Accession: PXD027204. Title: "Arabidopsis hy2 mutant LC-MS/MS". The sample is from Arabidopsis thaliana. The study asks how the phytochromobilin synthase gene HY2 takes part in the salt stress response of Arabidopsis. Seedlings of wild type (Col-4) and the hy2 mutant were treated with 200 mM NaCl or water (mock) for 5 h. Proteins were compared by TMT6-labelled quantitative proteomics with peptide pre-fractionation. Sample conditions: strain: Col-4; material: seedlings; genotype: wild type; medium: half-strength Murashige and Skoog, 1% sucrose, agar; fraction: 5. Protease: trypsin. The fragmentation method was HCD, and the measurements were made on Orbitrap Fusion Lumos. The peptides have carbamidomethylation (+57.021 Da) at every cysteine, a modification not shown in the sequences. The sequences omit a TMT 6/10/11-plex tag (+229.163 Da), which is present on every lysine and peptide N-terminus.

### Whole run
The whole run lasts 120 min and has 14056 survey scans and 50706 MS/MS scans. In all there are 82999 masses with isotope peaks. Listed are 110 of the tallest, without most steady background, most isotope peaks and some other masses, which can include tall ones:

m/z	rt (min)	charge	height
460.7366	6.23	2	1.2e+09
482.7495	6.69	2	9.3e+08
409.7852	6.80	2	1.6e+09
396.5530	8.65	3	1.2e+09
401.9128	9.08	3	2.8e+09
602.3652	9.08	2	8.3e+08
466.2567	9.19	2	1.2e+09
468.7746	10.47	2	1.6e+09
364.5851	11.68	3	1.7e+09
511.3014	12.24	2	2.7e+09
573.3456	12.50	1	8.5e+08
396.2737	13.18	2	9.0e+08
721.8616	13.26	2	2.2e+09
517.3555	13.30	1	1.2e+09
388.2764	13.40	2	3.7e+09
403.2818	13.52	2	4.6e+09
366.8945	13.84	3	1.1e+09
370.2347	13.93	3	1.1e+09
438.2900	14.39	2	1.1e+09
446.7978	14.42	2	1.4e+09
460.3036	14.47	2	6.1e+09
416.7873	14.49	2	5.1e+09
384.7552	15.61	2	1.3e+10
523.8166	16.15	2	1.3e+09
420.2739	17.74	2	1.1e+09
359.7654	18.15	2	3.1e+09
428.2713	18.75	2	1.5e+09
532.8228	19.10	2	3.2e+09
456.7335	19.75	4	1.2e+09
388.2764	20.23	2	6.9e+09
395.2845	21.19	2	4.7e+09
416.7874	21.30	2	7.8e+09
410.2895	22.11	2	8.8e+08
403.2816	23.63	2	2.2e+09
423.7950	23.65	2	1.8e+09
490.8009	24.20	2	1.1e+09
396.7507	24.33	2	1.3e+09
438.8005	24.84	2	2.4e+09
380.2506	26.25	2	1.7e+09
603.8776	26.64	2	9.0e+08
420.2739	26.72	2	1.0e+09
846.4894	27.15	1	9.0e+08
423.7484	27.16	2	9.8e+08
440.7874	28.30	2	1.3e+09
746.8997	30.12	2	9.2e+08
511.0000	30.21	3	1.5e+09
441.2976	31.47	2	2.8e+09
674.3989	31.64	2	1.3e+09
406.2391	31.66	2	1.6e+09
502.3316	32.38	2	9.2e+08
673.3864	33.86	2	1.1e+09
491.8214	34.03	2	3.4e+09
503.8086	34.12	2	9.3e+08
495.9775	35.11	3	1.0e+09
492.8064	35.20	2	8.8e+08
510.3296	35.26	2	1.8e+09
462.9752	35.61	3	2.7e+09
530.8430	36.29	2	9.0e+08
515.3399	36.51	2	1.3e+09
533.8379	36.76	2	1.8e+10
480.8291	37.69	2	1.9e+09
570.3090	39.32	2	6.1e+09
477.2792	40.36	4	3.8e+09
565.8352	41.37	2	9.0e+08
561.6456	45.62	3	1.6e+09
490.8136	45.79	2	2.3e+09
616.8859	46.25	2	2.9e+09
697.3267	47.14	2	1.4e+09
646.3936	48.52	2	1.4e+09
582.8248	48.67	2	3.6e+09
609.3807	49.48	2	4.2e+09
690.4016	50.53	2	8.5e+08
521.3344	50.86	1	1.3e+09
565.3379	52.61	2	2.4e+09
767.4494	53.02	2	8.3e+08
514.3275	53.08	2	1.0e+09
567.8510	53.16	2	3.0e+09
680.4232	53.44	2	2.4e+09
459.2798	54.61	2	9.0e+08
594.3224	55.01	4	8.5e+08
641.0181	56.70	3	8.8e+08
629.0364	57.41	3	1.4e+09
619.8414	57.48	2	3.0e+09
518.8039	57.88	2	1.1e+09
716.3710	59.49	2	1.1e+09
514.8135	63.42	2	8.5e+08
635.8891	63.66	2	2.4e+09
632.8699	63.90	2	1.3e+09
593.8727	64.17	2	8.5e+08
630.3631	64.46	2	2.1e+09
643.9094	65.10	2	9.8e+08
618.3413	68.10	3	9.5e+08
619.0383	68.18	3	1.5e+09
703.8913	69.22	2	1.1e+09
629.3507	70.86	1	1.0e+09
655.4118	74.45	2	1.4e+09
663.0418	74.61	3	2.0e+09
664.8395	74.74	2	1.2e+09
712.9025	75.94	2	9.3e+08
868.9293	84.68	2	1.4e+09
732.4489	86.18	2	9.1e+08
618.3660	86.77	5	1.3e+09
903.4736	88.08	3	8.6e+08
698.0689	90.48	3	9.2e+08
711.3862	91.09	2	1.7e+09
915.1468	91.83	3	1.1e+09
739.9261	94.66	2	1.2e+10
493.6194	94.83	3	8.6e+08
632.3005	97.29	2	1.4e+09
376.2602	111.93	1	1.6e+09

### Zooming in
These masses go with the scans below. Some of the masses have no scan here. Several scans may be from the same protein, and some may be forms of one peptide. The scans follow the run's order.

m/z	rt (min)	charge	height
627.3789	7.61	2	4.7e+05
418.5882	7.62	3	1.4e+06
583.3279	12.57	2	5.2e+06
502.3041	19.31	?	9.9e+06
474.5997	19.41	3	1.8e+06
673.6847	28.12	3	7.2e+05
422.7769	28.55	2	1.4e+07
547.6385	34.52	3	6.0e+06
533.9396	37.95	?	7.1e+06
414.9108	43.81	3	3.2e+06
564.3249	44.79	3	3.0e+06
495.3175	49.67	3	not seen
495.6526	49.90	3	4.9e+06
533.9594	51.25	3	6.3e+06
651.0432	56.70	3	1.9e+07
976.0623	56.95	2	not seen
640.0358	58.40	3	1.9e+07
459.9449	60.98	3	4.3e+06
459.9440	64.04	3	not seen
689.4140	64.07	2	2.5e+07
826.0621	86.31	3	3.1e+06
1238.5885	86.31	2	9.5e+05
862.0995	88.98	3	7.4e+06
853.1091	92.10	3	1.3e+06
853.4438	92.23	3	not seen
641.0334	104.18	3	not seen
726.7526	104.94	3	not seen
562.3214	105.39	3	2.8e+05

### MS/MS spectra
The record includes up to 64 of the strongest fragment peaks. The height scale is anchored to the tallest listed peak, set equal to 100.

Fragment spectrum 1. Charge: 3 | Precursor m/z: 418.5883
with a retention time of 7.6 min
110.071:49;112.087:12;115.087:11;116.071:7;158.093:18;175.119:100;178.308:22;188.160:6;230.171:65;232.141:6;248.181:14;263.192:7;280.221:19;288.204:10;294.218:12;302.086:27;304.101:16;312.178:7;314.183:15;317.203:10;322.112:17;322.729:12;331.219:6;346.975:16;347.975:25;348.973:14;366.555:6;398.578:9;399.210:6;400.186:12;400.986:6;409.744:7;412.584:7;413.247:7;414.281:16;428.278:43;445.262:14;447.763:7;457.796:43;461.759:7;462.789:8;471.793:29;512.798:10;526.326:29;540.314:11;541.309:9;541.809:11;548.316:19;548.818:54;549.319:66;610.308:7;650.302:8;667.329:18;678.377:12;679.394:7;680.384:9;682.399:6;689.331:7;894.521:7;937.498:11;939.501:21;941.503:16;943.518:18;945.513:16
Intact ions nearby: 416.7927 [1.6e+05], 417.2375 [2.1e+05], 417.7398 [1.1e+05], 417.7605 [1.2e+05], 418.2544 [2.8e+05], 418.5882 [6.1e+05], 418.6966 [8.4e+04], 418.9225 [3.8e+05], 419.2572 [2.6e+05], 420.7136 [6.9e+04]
Peptide: KGPNSHR
How sure: near certain
Also possible: n/a
Fragment ions: 175.119 is y1; 230.171 is tag ion; 110.071 is immonium H; 428.278 is b4++; 471.793 is b5++; 158.093 is y1-NH3; 667.329 is y6; 112.087 is immonium R-NH3; 322.729 is b2++; 294.218 is b1++; 650.302 is y6-NH3; 462.789 is b5-H2O++; 412.584 is precursor-H2O+++; 312.178 is y2; 610.308 is y5; 399.210 is y3

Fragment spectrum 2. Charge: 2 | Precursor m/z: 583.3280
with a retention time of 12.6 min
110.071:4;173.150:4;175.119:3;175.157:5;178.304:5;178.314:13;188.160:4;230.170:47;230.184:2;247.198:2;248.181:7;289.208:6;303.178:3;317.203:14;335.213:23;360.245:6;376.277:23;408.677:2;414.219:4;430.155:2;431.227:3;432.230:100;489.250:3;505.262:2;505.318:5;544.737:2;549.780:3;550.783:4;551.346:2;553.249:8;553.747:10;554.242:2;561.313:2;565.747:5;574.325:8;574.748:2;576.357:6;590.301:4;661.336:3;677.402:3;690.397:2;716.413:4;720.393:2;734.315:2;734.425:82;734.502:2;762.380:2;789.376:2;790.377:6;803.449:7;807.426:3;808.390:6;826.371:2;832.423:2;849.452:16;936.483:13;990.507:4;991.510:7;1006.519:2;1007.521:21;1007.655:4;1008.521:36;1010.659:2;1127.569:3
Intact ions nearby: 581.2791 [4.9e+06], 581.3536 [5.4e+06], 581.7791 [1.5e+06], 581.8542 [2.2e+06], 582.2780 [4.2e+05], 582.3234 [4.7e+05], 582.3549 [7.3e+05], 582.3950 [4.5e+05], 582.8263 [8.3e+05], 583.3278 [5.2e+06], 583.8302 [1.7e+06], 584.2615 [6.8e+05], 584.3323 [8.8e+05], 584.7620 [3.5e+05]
Peptide: SN(+0.98)GTAEK
How sure: near certain
Also possible: n/a
Fragment ions: 432.230 is b2; 734.425 is y5; 230.170 is tag ion; 376.277 is y1; 849.452 is y6; 317.203 is b1; 574.325 is precursor-H2O++; 576.357 is y3; 289.208 is a1; 790.377 is b6; 505.318 is y2; 716.413 is y5-H2O; 414.219 is b2-H2O; 590.301 is b4; 677.402 is y4; 661.336 is b5; 489.250 is b3; 762.380 is a6; 832.423 is y6-NH3

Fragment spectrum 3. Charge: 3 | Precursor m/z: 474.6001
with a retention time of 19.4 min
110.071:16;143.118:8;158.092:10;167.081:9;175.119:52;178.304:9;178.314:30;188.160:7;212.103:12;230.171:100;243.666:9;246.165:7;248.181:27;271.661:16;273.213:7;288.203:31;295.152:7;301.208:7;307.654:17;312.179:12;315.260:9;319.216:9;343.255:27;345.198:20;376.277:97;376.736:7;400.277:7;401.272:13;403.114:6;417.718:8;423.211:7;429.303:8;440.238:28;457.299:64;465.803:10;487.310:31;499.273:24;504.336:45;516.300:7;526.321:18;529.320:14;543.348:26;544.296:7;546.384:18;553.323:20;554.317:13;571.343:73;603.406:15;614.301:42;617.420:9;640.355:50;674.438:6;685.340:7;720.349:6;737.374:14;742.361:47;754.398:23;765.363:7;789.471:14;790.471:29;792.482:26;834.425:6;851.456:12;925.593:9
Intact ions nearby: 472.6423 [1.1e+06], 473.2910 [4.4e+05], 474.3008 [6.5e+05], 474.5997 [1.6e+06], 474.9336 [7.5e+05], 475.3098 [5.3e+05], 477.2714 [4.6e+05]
Peptide: INNPNSLQHR
How sure: near certain
Also possible: n/a
Fragment ions: 230.171 is tag ion; 571.343 is b3; 457.299 is b2; 175.119 is y1; 640.355 is y5; 440.238 is y3; 343.255 is b1; 543.348 is a3; 754.398 is y6; 553.323 is y4; 110.071 is immonium H; 737.374 is y6-NH3; 554.317 is b3-NH3; 312.179 is y2; 851.456 is y7; 158.092 is y1-NH3; 315.260 is a1; 417.718 is y7-NH3++; 429.303 is a2; 295.152 is y2-NH3; 423.211 is y3-NH3; 834.425 is y7-NH3

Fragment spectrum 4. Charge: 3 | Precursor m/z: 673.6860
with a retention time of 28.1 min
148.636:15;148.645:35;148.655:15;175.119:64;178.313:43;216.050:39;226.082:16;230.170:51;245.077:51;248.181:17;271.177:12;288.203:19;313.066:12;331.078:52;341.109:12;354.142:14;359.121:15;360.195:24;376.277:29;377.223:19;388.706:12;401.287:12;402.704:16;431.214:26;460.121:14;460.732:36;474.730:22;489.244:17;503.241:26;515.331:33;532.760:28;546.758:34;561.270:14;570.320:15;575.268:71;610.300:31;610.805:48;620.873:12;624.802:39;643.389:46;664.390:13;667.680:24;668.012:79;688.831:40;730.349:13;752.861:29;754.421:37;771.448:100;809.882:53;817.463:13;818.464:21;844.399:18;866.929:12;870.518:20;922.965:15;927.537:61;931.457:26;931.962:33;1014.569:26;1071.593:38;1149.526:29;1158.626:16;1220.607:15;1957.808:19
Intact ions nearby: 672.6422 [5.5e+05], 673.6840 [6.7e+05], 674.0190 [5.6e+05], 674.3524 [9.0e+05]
Peptide: RGSGCGGSGSGVQQNLLR
How sure: near certain
Also possible: n/a
Fragment ions: 771.448 is y6; 668.012 is precursor-NH3+++; 575.268 is b11++; 175.119 is y1; 927.537 is y8; 809.882 is b15++; 230.170 is tag ion; 643.389 is y5; 688.831 is b13++; 624.802 is b12++; 1071.593 is y10; 754.421 is y6-NH3; 546.758 is b10++; 515.331 is y4; 1149.526 is b11; 752.861 is b14++; 503.241 is b9++; 1014.569 is y9; 431.214 is b7++; 667.680 is precursor-H2O+++; 474.730 is b8++; 870.518 is y7; 288.203 is y2; 844.399 is b7-NH3; 1158.626 is y11; 402.704 is b6++; 922.965 is b17++; 570.320 is b4-NH3; 730.349 is b5-NH3; 401.287 is y3; 271.177 is y2-NH3

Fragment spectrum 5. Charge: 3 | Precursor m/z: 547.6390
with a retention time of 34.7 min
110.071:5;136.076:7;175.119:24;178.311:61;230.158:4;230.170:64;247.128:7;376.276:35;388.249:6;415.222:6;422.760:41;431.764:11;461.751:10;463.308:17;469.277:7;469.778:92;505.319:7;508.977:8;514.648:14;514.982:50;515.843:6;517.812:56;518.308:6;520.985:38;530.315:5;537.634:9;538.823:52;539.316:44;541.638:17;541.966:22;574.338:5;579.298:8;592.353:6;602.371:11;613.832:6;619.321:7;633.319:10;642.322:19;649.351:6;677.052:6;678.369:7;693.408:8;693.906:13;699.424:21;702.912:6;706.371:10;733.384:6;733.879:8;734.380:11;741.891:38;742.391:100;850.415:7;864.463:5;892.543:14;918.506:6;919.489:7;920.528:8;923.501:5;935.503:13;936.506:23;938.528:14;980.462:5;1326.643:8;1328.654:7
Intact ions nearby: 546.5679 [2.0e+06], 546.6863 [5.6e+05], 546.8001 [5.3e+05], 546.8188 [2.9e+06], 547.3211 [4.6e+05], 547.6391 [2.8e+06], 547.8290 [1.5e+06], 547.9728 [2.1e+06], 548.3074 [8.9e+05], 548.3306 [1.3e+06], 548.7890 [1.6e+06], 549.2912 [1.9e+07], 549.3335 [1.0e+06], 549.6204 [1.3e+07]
Peptide: unidentified

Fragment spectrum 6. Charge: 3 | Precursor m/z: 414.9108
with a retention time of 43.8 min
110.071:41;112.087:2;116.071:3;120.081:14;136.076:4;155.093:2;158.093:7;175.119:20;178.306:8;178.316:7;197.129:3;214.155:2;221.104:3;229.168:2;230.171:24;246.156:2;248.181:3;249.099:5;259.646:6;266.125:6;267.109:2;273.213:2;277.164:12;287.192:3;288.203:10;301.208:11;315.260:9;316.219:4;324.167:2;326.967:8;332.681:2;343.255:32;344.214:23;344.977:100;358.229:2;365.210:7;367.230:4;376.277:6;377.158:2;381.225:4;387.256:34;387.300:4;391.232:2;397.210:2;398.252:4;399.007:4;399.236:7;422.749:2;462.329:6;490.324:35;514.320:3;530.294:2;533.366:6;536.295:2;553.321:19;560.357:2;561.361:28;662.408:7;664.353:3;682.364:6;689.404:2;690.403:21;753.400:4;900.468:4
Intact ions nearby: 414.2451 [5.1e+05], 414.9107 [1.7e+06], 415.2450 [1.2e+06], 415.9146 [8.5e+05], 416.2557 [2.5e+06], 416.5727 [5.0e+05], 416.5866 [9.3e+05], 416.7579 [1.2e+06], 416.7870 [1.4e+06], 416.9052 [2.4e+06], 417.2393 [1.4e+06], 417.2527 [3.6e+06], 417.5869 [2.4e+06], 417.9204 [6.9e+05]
Peptide: LFAEHQLR
How sure: toss-up
Also possible: IFAEHQLR, toss-up
Fragment ions under the best match: 110.071 is immonium H; 490.324 is b2; 343.255 is b1; 561.361 is b3; 230.171 is tag ion; 690.403 is b4; 175.119 is y1; 553.321 is y4; 120.081 is immonium F; 277.164 is y4++; 288.203 is y2; 315.260 is a1; 399.236 is y3-NH3; 662.408 is a4; 158.093 is y1-NH3; 533.366 is a3; 462.329 is a2; 682.364 is y5; 266.125 is HQ internal; 249.099 is EH-H2O internal; 398.252 is y3-H2O; 900.468 is y7; 753.400 is y6; 664.353 is y5-H2O; 536.295 is y4-NH3; 112.087 is immonium R-NH3; 332.681 is y5-H2O++; 267.109 is EH internal

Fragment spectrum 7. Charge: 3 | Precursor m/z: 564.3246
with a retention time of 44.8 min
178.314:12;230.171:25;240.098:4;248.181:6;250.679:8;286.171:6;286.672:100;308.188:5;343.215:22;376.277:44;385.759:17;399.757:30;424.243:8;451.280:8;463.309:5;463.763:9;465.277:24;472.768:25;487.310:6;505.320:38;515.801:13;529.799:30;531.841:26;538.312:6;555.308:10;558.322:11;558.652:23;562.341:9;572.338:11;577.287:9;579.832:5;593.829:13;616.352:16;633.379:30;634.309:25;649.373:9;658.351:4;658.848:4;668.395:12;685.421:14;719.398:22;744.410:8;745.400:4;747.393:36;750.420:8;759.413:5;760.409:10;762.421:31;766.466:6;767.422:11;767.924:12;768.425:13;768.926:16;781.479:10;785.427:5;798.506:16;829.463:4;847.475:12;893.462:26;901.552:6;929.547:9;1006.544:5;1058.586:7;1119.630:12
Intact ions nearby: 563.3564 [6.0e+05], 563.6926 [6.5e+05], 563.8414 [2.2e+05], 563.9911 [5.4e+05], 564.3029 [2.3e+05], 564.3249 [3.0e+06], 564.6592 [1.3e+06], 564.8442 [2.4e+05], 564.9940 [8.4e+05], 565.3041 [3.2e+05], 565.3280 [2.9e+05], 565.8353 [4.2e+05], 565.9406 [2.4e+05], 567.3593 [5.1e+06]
Peptide: RADIIMEQEK
How sure: near certain
Also possible: n/a
Fragment ions: 286.672 is b3++; 376.277 is y1; 505.320 is y2; 762.421 is y4; 633.379 is y3; 529.799 is b7++; 399.757 is b5++; 893.462 is y5; 230.171 is tag ion; 465.277 is b6++; 558.652 is precursor-NH3+++; 343.215 is b4++; 798.506 is b5; 616.352 is y3-NH3; 685.421 is b4; 593.829 is b8++; 668.395 is b4-NH3; 1119.630 is y7; 558.322 is precursor-H2O+++; 572.338 is b3; 781.479 is b5-NH3; 555.308 is b3-NH3; 929.547 is b6; 744.410 is y4-H2O; 1058.586 is b7; 487.310 is y2-H2O; 901.552 is a6; 1006.544 is y6; 308.188 is y3-H2O++; 658.848 is b9++ isotope; 658.351 is b9++; 745.400 is y4-NH3

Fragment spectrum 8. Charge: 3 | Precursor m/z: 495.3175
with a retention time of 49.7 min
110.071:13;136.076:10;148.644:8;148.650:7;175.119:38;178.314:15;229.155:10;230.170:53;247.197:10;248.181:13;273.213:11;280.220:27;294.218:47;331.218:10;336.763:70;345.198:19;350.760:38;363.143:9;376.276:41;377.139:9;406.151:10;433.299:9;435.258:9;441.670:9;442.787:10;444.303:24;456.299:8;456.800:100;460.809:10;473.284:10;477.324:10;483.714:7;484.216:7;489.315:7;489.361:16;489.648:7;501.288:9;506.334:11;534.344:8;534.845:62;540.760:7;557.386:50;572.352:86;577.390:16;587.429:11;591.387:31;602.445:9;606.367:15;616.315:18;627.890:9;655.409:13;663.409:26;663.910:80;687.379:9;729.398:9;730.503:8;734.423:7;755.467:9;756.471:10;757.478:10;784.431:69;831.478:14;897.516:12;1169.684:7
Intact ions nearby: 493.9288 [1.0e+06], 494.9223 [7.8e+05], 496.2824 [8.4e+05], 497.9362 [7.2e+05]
Peptide: KIPDVGLQR
How sure: near certain
Also possible: n/a
Fragment ions: 456.800 is b4++; 572.352 is y5; 784.431 is y7; 534.845 is b6++; 230.170 is tag ion; 294.218 is b1++; 350.760 is b2++; 175.119 is y1; 591.387 is b7++; 897.516 is y8; 506.334 is b5++; 587.429 is b1; 473.284 is y4; 687.379 is y6; 489.648 is precursor-H2O+++ isotope; 489.315 is precursor-H2O+++

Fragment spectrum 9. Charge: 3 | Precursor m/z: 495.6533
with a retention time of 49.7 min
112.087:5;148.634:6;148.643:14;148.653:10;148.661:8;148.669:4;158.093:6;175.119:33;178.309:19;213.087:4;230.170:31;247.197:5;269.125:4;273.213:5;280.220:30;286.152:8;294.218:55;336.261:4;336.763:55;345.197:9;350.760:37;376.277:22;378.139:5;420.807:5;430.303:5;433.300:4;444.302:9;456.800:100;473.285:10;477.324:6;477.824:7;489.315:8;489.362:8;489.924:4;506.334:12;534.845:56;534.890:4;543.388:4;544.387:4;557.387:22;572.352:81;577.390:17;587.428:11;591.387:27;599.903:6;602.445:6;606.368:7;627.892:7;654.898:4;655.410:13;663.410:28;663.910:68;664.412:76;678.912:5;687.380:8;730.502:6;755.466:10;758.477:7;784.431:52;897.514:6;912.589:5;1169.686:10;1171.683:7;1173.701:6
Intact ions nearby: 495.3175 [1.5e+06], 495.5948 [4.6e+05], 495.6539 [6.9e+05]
Peptide: KIPDVGLQR isolated at M+1
How sure: near certain
Also possible: n/a
Fragment ions: 456.800 is b4++; 572.352 is y5; 534.845 is b6++; 294.218 is b1++; 784.431 is y7; 350.760 is b2++; 175.119 is y1; 230.170 is tag ion; 591.387 is b7++; 655.410 is b8++; 506.334 is b5++; 587.428 is b1; 473.285 is y4; 687.380 is y6; 286.152 is y2-NH3; 489.315 is precursor-H2O+++; 897.514 is y8; 158.093 is y1-NH3; 112.087 is immonium R-NH3; 912.589 is b4; 213.087 is PD internal

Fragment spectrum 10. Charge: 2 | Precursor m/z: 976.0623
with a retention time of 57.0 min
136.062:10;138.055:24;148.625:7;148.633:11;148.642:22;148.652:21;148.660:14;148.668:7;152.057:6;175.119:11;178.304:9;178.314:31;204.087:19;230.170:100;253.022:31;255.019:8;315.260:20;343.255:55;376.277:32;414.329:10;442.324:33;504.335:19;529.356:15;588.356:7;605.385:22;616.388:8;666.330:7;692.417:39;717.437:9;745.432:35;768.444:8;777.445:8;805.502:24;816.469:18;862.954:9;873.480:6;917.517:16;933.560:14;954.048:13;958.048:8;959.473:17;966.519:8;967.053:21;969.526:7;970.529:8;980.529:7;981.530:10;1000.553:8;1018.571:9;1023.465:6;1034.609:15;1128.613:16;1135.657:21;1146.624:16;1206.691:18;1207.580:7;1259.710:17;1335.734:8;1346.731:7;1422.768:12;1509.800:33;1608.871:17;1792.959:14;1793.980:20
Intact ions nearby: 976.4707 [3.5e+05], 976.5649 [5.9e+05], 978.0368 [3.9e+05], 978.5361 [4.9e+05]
Peptide: LVSSEATTQLSTQK
How sure: near certain
Also possible: n/a
Fragment ions: 230.170 is tag ion; 343.255 is b1; 692.417 is y4; 745.432 is b5; 1509.800 is y12; 442.324 is b2; 376.277 is y1; 805.502 is y5; 605.385 is y3; 967.053 is precursor-H2O++; 1135.657 is y8; 315.260 is a1; 504.335 is y2; 816.469 is b6; 1206.691 is y9; 1608.871 is y13; 1259.710 is b10; 917.517 is b7; 1146.624 is b9; 1128.613 is b9-H2O; 529.356 is b3; 1034.609 is y7; 933.560 is y6; 1422.768 is y11; 414.329 is a2; 1018.571 is b8; 717.437 is a5; 1000.553 is b8-H2O; 1335.734 is y10; 616.388 is b4; 588.356 is y3-NH3; 1346.731 is b11

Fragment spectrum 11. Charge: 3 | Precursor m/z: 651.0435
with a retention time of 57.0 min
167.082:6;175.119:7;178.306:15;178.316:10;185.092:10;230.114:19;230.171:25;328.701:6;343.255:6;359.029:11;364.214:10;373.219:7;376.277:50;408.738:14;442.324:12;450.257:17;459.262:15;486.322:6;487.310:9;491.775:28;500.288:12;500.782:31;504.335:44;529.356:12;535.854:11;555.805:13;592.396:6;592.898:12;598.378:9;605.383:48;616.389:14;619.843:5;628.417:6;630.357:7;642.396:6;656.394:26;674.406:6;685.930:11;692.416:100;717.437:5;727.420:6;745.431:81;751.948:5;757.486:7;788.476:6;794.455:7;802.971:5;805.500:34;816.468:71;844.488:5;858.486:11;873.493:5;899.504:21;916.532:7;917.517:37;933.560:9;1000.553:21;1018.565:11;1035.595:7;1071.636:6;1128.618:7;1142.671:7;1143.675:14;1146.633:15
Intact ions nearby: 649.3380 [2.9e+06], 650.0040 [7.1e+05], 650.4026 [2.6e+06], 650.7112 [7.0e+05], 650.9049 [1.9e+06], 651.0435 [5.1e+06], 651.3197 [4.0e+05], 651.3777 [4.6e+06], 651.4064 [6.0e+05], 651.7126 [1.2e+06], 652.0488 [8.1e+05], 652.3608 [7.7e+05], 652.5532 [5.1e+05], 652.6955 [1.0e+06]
The same neutral mass as scan 10, in a different charge state and at about the same time. The peaks in common include scan 10's b8, b9, y1, y2, y3, y4, y5 and y6.
Peptide: LVSSEATTQLSTQK
How sure: near certain
Also possible: n/a
Fragment ions: 692.416 is y4; 745.431 is b5; 816.468 is b6; 376.277 is y1; 605.383 is y3; 504.335 is y2; 917.517 is b7; 805.500 is y5; 230.171 is tag ion; 1000.553 is b8-H2O; 899.504 is b7-H2O; 230.114 is TQ internal; 1146.633 is b9; 616.389 is b4; 442.324 is b2; 529.356 is b3; 1018.565 is b8; 598.378 is b4-H2O; 487.310 is y2-NH3; 933.560 is y6; 916.532 is y6-NH3; 1128.618 is b9-H2O; 486.322 is y2-H2O; 343.255 is b1; 788.476 is y5-NH3; 674.406 is y4-H2O; 727.420 is b5-H2O; 717.437 is a5

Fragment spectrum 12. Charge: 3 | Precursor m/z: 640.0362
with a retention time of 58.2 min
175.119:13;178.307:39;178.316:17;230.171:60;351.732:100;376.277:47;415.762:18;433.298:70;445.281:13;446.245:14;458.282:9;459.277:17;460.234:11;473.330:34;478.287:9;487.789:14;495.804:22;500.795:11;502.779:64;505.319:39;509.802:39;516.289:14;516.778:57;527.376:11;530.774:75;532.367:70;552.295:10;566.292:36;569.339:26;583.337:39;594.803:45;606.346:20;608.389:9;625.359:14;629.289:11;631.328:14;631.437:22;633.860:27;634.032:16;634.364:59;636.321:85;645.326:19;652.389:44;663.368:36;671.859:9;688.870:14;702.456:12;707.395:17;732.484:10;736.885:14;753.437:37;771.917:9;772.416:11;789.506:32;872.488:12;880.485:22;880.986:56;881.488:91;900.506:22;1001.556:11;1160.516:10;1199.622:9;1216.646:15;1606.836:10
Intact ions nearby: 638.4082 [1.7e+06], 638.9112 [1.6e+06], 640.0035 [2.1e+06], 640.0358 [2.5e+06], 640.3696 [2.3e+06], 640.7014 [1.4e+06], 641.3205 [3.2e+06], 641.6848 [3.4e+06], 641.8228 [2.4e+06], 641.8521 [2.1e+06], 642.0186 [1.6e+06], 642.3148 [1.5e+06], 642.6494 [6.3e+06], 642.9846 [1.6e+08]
Peptide: KDQSTFTFEK
How sure: near certain
Also possible: n/a
Fragment ions: 351.732 is b2++; 230.171 is tag ion; 634.364 is precursor-NH3+++; 376.277 is y1; 652.389 is y3; 509.802 is b5++; 505.319 is y2; 583.337 is b6++; 753.437 is y4; 633.860 is b7++; 900.506 is y5; 415.762 is b3++; 459.277 is b4++; 707.395 is b8++; 634.032 is precursor-H2O+++; 1216.646 is y8; 702.456 is b2; 1001.556 is y6; 500.795 is b5-H2O++; 772.416 is b9++ isotope; 771.917 is b9++; 1199.622 is y8-NH3

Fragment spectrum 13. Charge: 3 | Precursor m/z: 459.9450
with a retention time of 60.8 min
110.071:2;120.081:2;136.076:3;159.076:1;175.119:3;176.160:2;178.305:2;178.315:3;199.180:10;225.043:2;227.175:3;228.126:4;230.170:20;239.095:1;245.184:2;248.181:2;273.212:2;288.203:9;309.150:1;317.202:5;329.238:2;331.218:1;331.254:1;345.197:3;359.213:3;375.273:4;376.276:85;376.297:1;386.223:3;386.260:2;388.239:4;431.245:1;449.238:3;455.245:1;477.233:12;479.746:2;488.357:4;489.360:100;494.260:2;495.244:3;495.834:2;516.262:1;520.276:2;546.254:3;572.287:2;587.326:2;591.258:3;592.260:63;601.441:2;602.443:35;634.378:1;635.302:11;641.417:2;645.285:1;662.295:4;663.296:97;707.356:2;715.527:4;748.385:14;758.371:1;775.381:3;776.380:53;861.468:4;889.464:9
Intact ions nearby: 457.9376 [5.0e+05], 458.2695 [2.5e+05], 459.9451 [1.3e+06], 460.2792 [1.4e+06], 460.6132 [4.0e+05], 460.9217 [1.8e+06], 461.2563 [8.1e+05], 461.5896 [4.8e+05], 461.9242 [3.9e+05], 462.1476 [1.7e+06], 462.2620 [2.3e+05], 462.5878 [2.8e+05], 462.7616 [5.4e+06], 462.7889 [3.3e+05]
Peptide: EGCSLLLK
How sure: likely
Also possible: n/a
Fragment ions: 489.360 is y2; 663.296 is b4; 376.276 is y1; 776.380 is b5; 602.443 is y3; 230.170 is tag ion; 748.385 is a5; 635.302 is a4; 199.180 is LL-CO internal; 889.464 is b6; 715.527 is y4; 388.239 is a2; 861.468 is a6; 227.175 is LL internal; 359.213 is b1; 245.184 is y2++; 331.218 is a1; 758.371 is b5-H2O; 645.285 is b4-H2O

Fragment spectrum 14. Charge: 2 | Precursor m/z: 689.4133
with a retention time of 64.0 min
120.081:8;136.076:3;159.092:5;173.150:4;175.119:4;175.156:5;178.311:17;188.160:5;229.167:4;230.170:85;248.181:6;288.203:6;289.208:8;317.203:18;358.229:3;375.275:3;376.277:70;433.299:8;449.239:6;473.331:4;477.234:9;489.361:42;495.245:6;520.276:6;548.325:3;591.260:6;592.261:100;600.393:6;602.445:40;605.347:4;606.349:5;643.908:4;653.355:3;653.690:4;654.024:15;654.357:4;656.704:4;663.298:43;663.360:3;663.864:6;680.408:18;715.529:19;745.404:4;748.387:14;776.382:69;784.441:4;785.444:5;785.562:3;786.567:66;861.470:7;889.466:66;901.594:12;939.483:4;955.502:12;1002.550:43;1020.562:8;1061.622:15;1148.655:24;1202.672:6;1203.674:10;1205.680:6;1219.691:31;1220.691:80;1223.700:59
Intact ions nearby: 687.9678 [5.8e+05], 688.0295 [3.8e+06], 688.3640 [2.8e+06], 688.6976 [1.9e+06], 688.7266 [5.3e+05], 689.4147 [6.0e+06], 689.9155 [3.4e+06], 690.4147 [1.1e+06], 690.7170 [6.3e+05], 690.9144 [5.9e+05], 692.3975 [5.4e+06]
Peptide: EGCSLLLK
How sure: long shot
Also possible: n/a
Fragment ions: 230.170 is tag ion; 376.277 is y1; 776.382 is b5; 889.466 is b6; 1002.550 is b7; 663.298 is b4; 489.361 is y2; 602.445 is y3; 715.529 is y4; 680.408 is precursor-H2O++; 748.387 is a5; 861.470 is a6

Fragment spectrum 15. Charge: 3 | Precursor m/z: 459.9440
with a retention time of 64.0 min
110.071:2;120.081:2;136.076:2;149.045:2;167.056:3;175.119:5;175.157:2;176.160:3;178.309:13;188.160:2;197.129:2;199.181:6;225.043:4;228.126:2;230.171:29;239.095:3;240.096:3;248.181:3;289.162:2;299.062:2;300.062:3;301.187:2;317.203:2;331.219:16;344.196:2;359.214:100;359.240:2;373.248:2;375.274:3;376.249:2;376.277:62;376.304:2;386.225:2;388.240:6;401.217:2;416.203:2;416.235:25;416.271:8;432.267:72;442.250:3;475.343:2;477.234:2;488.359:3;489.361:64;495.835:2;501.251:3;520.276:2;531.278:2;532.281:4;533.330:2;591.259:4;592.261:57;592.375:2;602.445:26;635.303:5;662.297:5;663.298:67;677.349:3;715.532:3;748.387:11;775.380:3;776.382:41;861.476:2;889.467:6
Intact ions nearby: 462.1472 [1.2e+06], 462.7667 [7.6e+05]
Peptide: EGCSLLLK
How sure: very likely
Also possible: n/a
Fragment ions: 359.214 is b1; 663.298 is b4; 489.361 is y2; 376.277 is y1; 776.382 is b5; 230.171 is tag ion; 602.445 is y3; 416.235 is b2; 331.219 is a1; 748.387 is a5; 388.240 is a2; 889.467 is b6; 635.303 is a4; 715.532 is y4; 861.476 is a6

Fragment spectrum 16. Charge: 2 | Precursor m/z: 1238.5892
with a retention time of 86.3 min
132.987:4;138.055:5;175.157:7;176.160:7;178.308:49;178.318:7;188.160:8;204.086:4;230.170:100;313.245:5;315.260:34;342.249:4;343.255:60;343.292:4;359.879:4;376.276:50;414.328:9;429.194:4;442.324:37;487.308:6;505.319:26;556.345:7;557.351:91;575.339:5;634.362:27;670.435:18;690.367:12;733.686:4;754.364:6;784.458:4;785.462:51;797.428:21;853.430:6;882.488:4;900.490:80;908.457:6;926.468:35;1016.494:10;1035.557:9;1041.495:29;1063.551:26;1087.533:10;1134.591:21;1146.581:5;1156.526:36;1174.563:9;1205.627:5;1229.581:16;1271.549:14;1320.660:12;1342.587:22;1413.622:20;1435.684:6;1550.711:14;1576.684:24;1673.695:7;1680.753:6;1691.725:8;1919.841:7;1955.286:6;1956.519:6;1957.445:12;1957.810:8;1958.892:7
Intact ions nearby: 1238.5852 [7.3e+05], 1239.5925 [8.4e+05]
Peptide: IVDLDDYAADDDEYEEK
How sure: near certain
Also possible: n/a
Fragment ions: 230.170 is tag ion; 557.351 is b3; 900.490 is b6; 343.255 is b1; 785.462 is b5; 376.276 is y1; 442.324 is b2; 1156.526 is y7; 926.468 is y5; 315.260 is a1; 1041.495 is y6; 634.362 is y3; 505.319 is y2; 1063.551 is b7; 1576.684 is y11; 1342.587 is y9; 1134.591 is b8; 797.428 is y4; 1413.622 is y10; 670.435 is b4; 1229.581 is precursor-H2O++; 1271.549 is y8; 1550.711 is b12; 1320.660 is b10; 414.328 is a2; 1035.557 is a7; 1691.725 is y12; 1919.841 is y14; 1673.695 is y12-H2O; 908.457 is y5-H2O; 1435.684 is b11; 487.308 is y2-H2O; 1205.627 is b9

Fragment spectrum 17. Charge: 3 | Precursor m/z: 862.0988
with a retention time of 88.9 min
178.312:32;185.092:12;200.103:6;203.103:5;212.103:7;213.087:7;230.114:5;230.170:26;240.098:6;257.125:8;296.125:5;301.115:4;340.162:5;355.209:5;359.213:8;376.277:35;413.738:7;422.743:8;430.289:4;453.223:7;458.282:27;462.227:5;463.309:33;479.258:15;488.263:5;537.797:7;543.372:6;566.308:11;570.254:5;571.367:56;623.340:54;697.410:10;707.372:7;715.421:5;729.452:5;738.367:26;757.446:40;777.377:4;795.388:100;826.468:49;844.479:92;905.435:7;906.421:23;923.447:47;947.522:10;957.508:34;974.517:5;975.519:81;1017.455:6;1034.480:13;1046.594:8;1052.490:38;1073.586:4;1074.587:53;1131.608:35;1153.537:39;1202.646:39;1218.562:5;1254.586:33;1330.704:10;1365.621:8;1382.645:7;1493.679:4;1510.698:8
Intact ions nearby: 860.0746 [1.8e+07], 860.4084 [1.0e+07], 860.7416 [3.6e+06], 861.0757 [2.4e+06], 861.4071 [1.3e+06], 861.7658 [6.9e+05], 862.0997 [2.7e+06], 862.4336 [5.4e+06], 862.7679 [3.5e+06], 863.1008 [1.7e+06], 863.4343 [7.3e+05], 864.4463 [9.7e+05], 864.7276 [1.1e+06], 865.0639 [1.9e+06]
Peptide: EVIWSMVGAQTTEQGDCSK
How sure: near certain
Also possible: n/a
Fragment ions: 795.388 is y5; 844.479 is b5; 975.519 is b6; 571.367 is b3; 623.340 is y3; 1074.587 is b7; 826.468 is b5-H2O; 923.447 is y6; 757.446 is b4; 1202.646 is b9; 1153.537 is y8; 1052.490 is y7; 1131.608 is b8; 376.277 is y1; 957.508 is b6-H2O; 463.309 is y2; 1254.586 is y9; 458.282 is b2; 738.367 is y4; 230.170 is tag ion; 906.421 is y6-NH3; 1034.480 is y7-H2O; 185.092 is TT-H2O internal; 1330.704 is b10; 947.522 is a6; 1046.594 is a7; 359.213 is b1; 1365.621 is y10-NH3; 257.125 is GAQ internal; 1510.698 is y12; 212.103 is QT-H2O internal; 1382.645 is y10; 453.223 is y6-H2O++; 905.435 is y6-H2O; 200.103 is AQ internal; 543.372 is a3; 462.227 is y6++; 729.452 is a4; 230.114 is QT internal; 203.103 is TT internal; 430.289 is a2; 301.115 is QGD internal; 777.377 is y5-H2O; 1493.679 is y12-NH3

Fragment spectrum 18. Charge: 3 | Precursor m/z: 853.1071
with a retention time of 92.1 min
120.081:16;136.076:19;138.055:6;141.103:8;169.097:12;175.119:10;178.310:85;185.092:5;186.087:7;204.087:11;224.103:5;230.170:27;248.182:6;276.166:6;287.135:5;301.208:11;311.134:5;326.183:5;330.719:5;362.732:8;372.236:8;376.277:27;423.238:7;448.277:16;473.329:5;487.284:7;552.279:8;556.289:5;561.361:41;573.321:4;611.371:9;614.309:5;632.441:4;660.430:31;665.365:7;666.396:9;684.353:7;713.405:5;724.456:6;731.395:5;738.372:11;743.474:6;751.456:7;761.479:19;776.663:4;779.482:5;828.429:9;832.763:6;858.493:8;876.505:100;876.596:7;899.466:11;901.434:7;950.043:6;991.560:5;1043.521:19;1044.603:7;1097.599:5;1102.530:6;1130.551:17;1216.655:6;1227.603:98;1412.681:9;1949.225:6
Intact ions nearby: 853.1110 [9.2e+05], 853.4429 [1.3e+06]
Peptide: AFIVTDPATGQPSGSAYIEFTR
How sure: near certain
Also possible: n/a
Fragment ions: 876.505 is b6; 1227.603 is y11; 561.361 is b3; 660.430 is b4; 230.170 is tag ion; 1043.521 is y9; 136.076 is immonium Y; 761.479 is b5; 1130.551 is y10; 448.277 is b2; 120.081 is immonium F; 169.097 is PA internal; 301.208 is b1; 899.466 is y7; 175.119 is y1; 1412.681 is y13; 828.429 is y6; 858.493 is b6-H2O; 141.103 is PA-CO internal; 552.279 is y4; 1044.603 is b8; 423.238 is y3; 186.087 is GQ internal; 665.365 is y5; 743.474 is b5-H2O; 276.166 is y2; 614.309 is y11++; 287.135 is TGQ internal; 185.092 is PS internal

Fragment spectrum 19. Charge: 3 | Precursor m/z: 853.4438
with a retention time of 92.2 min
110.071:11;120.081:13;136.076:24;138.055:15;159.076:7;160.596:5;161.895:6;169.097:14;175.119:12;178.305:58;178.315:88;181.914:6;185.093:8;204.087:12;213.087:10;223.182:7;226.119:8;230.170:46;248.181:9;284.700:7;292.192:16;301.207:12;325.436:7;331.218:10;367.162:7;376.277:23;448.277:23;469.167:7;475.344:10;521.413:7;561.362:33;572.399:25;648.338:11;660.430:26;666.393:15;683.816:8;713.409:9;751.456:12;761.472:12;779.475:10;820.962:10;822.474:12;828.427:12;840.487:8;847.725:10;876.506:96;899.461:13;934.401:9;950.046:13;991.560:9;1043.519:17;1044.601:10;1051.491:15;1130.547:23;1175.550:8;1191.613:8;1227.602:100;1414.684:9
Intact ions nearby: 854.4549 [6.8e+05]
Peptide: AFIVTDPATGQPSGSAYIEFTR isolated at M+1
How sure: near certain
Also possible: n/a
Fragment ions: 1227.602 is y11; 876.506 is b6; 230.170 is tag ion; 561.362 is b3; 660.430 is b4; 136.076 is immonium Y; 448.277 is b2; 1130.547 is y10; 1043.519 is y9; 169.097 is PA internal; 120.081 is immonium F; 899.461 is y7; 175.119 is y1; 761.472 is b5; 828.427 is y6; 301.207 is b1; 648.338 is y5-NH3; 213.087 is DP internal; 1044.601 is b8; 226.119 is QP internal; 185.093 is PS internal; 159.076 is TG internal

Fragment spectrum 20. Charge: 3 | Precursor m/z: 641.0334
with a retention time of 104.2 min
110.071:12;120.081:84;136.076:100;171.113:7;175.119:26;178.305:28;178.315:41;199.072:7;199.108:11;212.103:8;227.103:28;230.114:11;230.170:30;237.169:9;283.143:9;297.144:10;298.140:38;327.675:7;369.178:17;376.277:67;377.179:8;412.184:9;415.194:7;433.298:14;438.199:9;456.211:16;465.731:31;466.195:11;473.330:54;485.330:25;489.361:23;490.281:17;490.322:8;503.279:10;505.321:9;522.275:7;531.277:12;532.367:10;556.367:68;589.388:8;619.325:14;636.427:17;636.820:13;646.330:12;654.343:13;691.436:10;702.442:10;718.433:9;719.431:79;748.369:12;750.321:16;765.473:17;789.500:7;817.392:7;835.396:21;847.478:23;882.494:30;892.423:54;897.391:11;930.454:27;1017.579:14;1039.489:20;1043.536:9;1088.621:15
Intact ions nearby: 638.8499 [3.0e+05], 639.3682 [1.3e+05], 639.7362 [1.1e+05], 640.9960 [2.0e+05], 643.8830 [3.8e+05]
Peptide: HSEAFELLEFLK
How sure: very likely
Also possible: n/a
Fragment ions: 120.081 is immonium F; 376.277 is y1; 465.731 is b6++; 230.170 is tag ion; 930.454 is b6; 489.361 is y2; 636.427 is y3; 765.473 is y4; 654.343 is b4; 110.071 is immonium H; 1043.536 is b7; 327.675 is b4++; 522.275 is b7++

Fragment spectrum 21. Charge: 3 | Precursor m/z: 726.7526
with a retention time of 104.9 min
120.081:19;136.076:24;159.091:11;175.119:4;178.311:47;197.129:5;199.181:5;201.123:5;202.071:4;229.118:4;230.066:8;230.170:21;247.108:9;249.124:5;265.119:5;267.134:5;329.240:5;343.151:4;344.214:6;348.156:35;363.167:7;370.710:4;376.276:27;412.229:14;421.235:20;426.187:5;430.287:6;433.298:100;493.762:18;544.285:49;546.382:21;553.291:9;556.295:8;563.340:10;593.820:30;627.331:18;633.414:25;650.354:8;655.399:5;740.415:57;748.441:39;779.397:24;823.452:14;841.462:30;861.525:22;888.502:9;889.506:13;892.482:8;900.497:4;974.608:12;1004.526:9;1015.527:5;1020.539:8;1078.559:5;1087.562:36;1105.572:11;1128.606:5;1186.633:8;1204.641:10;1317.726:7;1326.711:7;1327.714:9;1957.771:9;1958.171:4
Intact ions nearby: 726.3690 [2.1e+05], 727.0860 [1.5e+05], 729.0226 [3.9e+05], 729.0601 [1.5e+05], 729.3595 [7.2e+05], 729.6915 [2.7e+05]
Peptide: NPDAITYTVLIDSLGK
How sure: near certain
Also possible: n/a
Fragment ions: 433.298 is y2; 740.415 is b5; 748.441 is y5; 1087.562 is b8-H2O; 841.462 is b6; 376.276 is y1; 633.414 is y4; 136.076 is immonium Y; 861.525 is y6; 546.382 is y3; 230.170 is tag ion; 627.331 is b4; 823.452 is b6-H2O; 974.608 is y7; 1105.572 is b8; 1204.641 is b9; 247.108 is TY-H2O internal; 1004.526 is b7; 1186.633 is b9-H2O; 556.295 is b3; 1317.726 is b10; 344.214 is b1; 201.123 is TV internal; 265.119 is TY internal; 229.118 is ID internal

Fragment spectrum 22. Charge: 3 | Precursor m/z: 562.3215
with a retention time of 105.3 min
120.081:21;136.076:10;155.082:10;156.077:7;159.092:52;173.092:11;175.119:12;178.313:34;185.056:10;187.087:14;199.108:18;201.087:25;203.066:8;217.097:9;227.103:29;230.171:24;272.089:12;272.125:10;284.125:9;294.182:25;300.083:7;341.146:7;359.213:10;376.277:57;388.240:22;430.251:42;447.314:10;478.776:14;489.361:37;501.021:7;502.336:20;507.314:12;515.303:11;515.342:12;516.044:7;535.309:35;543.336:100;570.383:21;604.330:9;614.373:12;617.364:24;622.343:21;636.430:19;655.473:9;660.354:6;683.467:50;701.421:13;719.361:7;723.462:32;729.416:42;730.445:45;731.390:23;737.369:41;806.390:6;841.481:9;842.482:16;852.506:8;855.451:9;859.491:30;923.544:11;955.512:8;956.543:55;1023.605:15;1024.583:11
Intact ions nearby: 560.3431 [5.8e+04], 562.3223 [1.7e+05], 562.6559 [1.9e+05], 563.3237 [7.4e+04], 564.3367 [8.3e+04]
Peptide: EALWPELDTILR
How sure: near certain
Also possible: n/a
Fragment ions: 543.336 is b3; 956.543 is y8; 159.092 is immonium W; 730.445 is y6; 729.416 is b4; 430.251 is b2; 859.491 is y7; 617.364 is y5; 230.171 is tag ion; 502.336 is y4; 478.776 is y8++; 701.421 is a4; 515.342 is a3; 175.119 is y1; 359.213 is b1; 841.481 is y7-H2O; 955.512 is b6

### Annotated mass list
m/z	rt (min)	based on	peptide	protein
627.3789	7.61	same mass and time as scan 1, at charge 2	KGPNSHR	hypothetical protein (A0A7G2E7S7)
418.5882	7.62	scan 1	KGPNSHR	hypothetical protein (A0A7G2E7S7)
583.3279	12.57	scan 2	SN(+0.98)GTAEK	hypothetical protein (A0A7G2E7S7)
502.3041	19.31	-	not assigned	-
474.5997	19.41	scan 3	INNPNSLQHR	T2E22.5
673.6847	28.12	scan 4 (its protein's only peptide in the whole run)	RGSGCGGSGSGVQQNLLR	T7M13.15 (rests on one peptide)
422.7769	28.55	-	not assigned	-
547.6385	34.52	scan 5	not assigned	-
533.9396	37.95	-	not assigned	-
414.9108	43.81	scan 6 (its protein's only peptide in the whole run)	LFAEHQLR (I or L uncertain)	COP1-interacting protein-like protein (F4IDB4) (rests on one peptide)
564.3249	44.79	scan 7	RADIIMEQEK	hypothetical protein (A0A7G2E7S7)
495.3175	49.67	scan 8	KIPDVGLQR	T2E22.5
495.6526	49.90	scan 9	KIPDVGLQR isolated at M+1	T2E22.5
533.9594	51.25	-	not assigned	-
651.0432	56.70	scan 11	LVSSEATTQLSTQK	T2E22.5
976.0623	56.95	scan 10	LVSSEATTQLSTQK	T2E22.5
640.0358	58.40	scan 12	KDQSTFTFEK	COB
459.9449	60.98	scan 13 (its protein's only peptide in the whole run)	EGCSLLLK (uncertain)	At3g48810, if the peptide is right (rests on one peptide)
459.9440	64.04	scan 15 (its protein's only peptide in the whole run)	EGCSLLLK	At3g48810 (rests on one peptide)
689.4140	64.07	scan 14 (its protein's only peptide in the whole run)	EGCSLLLK (only a guess)	At3g48810, if the peptide is right (rests on one peptide)
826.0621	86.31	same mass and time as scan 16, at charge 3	IVDLDDYAADDDEYEEK	ATR2
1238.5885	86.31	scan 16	IVDLDDYAADDDEYEEK	ATR2
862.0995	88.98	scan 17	EVIWSMVGAQTTEQGDCSK	COB (or a close relative)
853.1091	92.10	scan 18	AFIVTDPATGQPSGSAYIEFTR	T2E22.5
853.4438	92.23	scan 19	AFIVTDPATGQPSGSAYIEFTR isolated at M+1	T2E22.5
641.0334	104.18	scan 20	HSEAFELLEFLK	hypothetical protein (A0A7G2EQV0)
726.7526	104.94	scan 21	NPDAITYTVLIDSLGK	hypothetical protein (A0A7G2EQV0)
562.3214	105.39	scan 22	EALWPELDTILR	ATR2

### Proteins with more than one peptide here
- Scans 1, 2 and 7: 3 peptides of hypothetical protein (AT9943_LOCUS5108, A0A7G2E7S7). These scans cover residues 83-92, 429-435 and 443-449 of its 504 residues.
- Scans 3, 8, 9, 10, 11, 18 and 19: 4 peptides of Uncharacterized protein T2E22.5 (T2E22.5, Q9C7B4). These scans cover residues 390-399, 445-453, 460-473 and 545-566 of its 674 residues.
- Scans 12 and 17: 2 peptides of Protein COBRA (COB, Q94KT8). These scans cover residues 90-108 and 394-403 of its 456 residues. 1 of the peptides could also come from a close relative.
- Scans 16 and 22: 2 peptides of NADPH--cytochrome P450 reductase 2 (ATR2, Q9SUM3). These scans cover residues 138-154 and 252-263 of its 711 residues.
- Scans 20 and 21: 2 peptides of hypothetical protein (AT9943_LOCUS11357, A0A7G2EQV0). These scans cover residues 721-736 and 911-922 of its 1726 residues.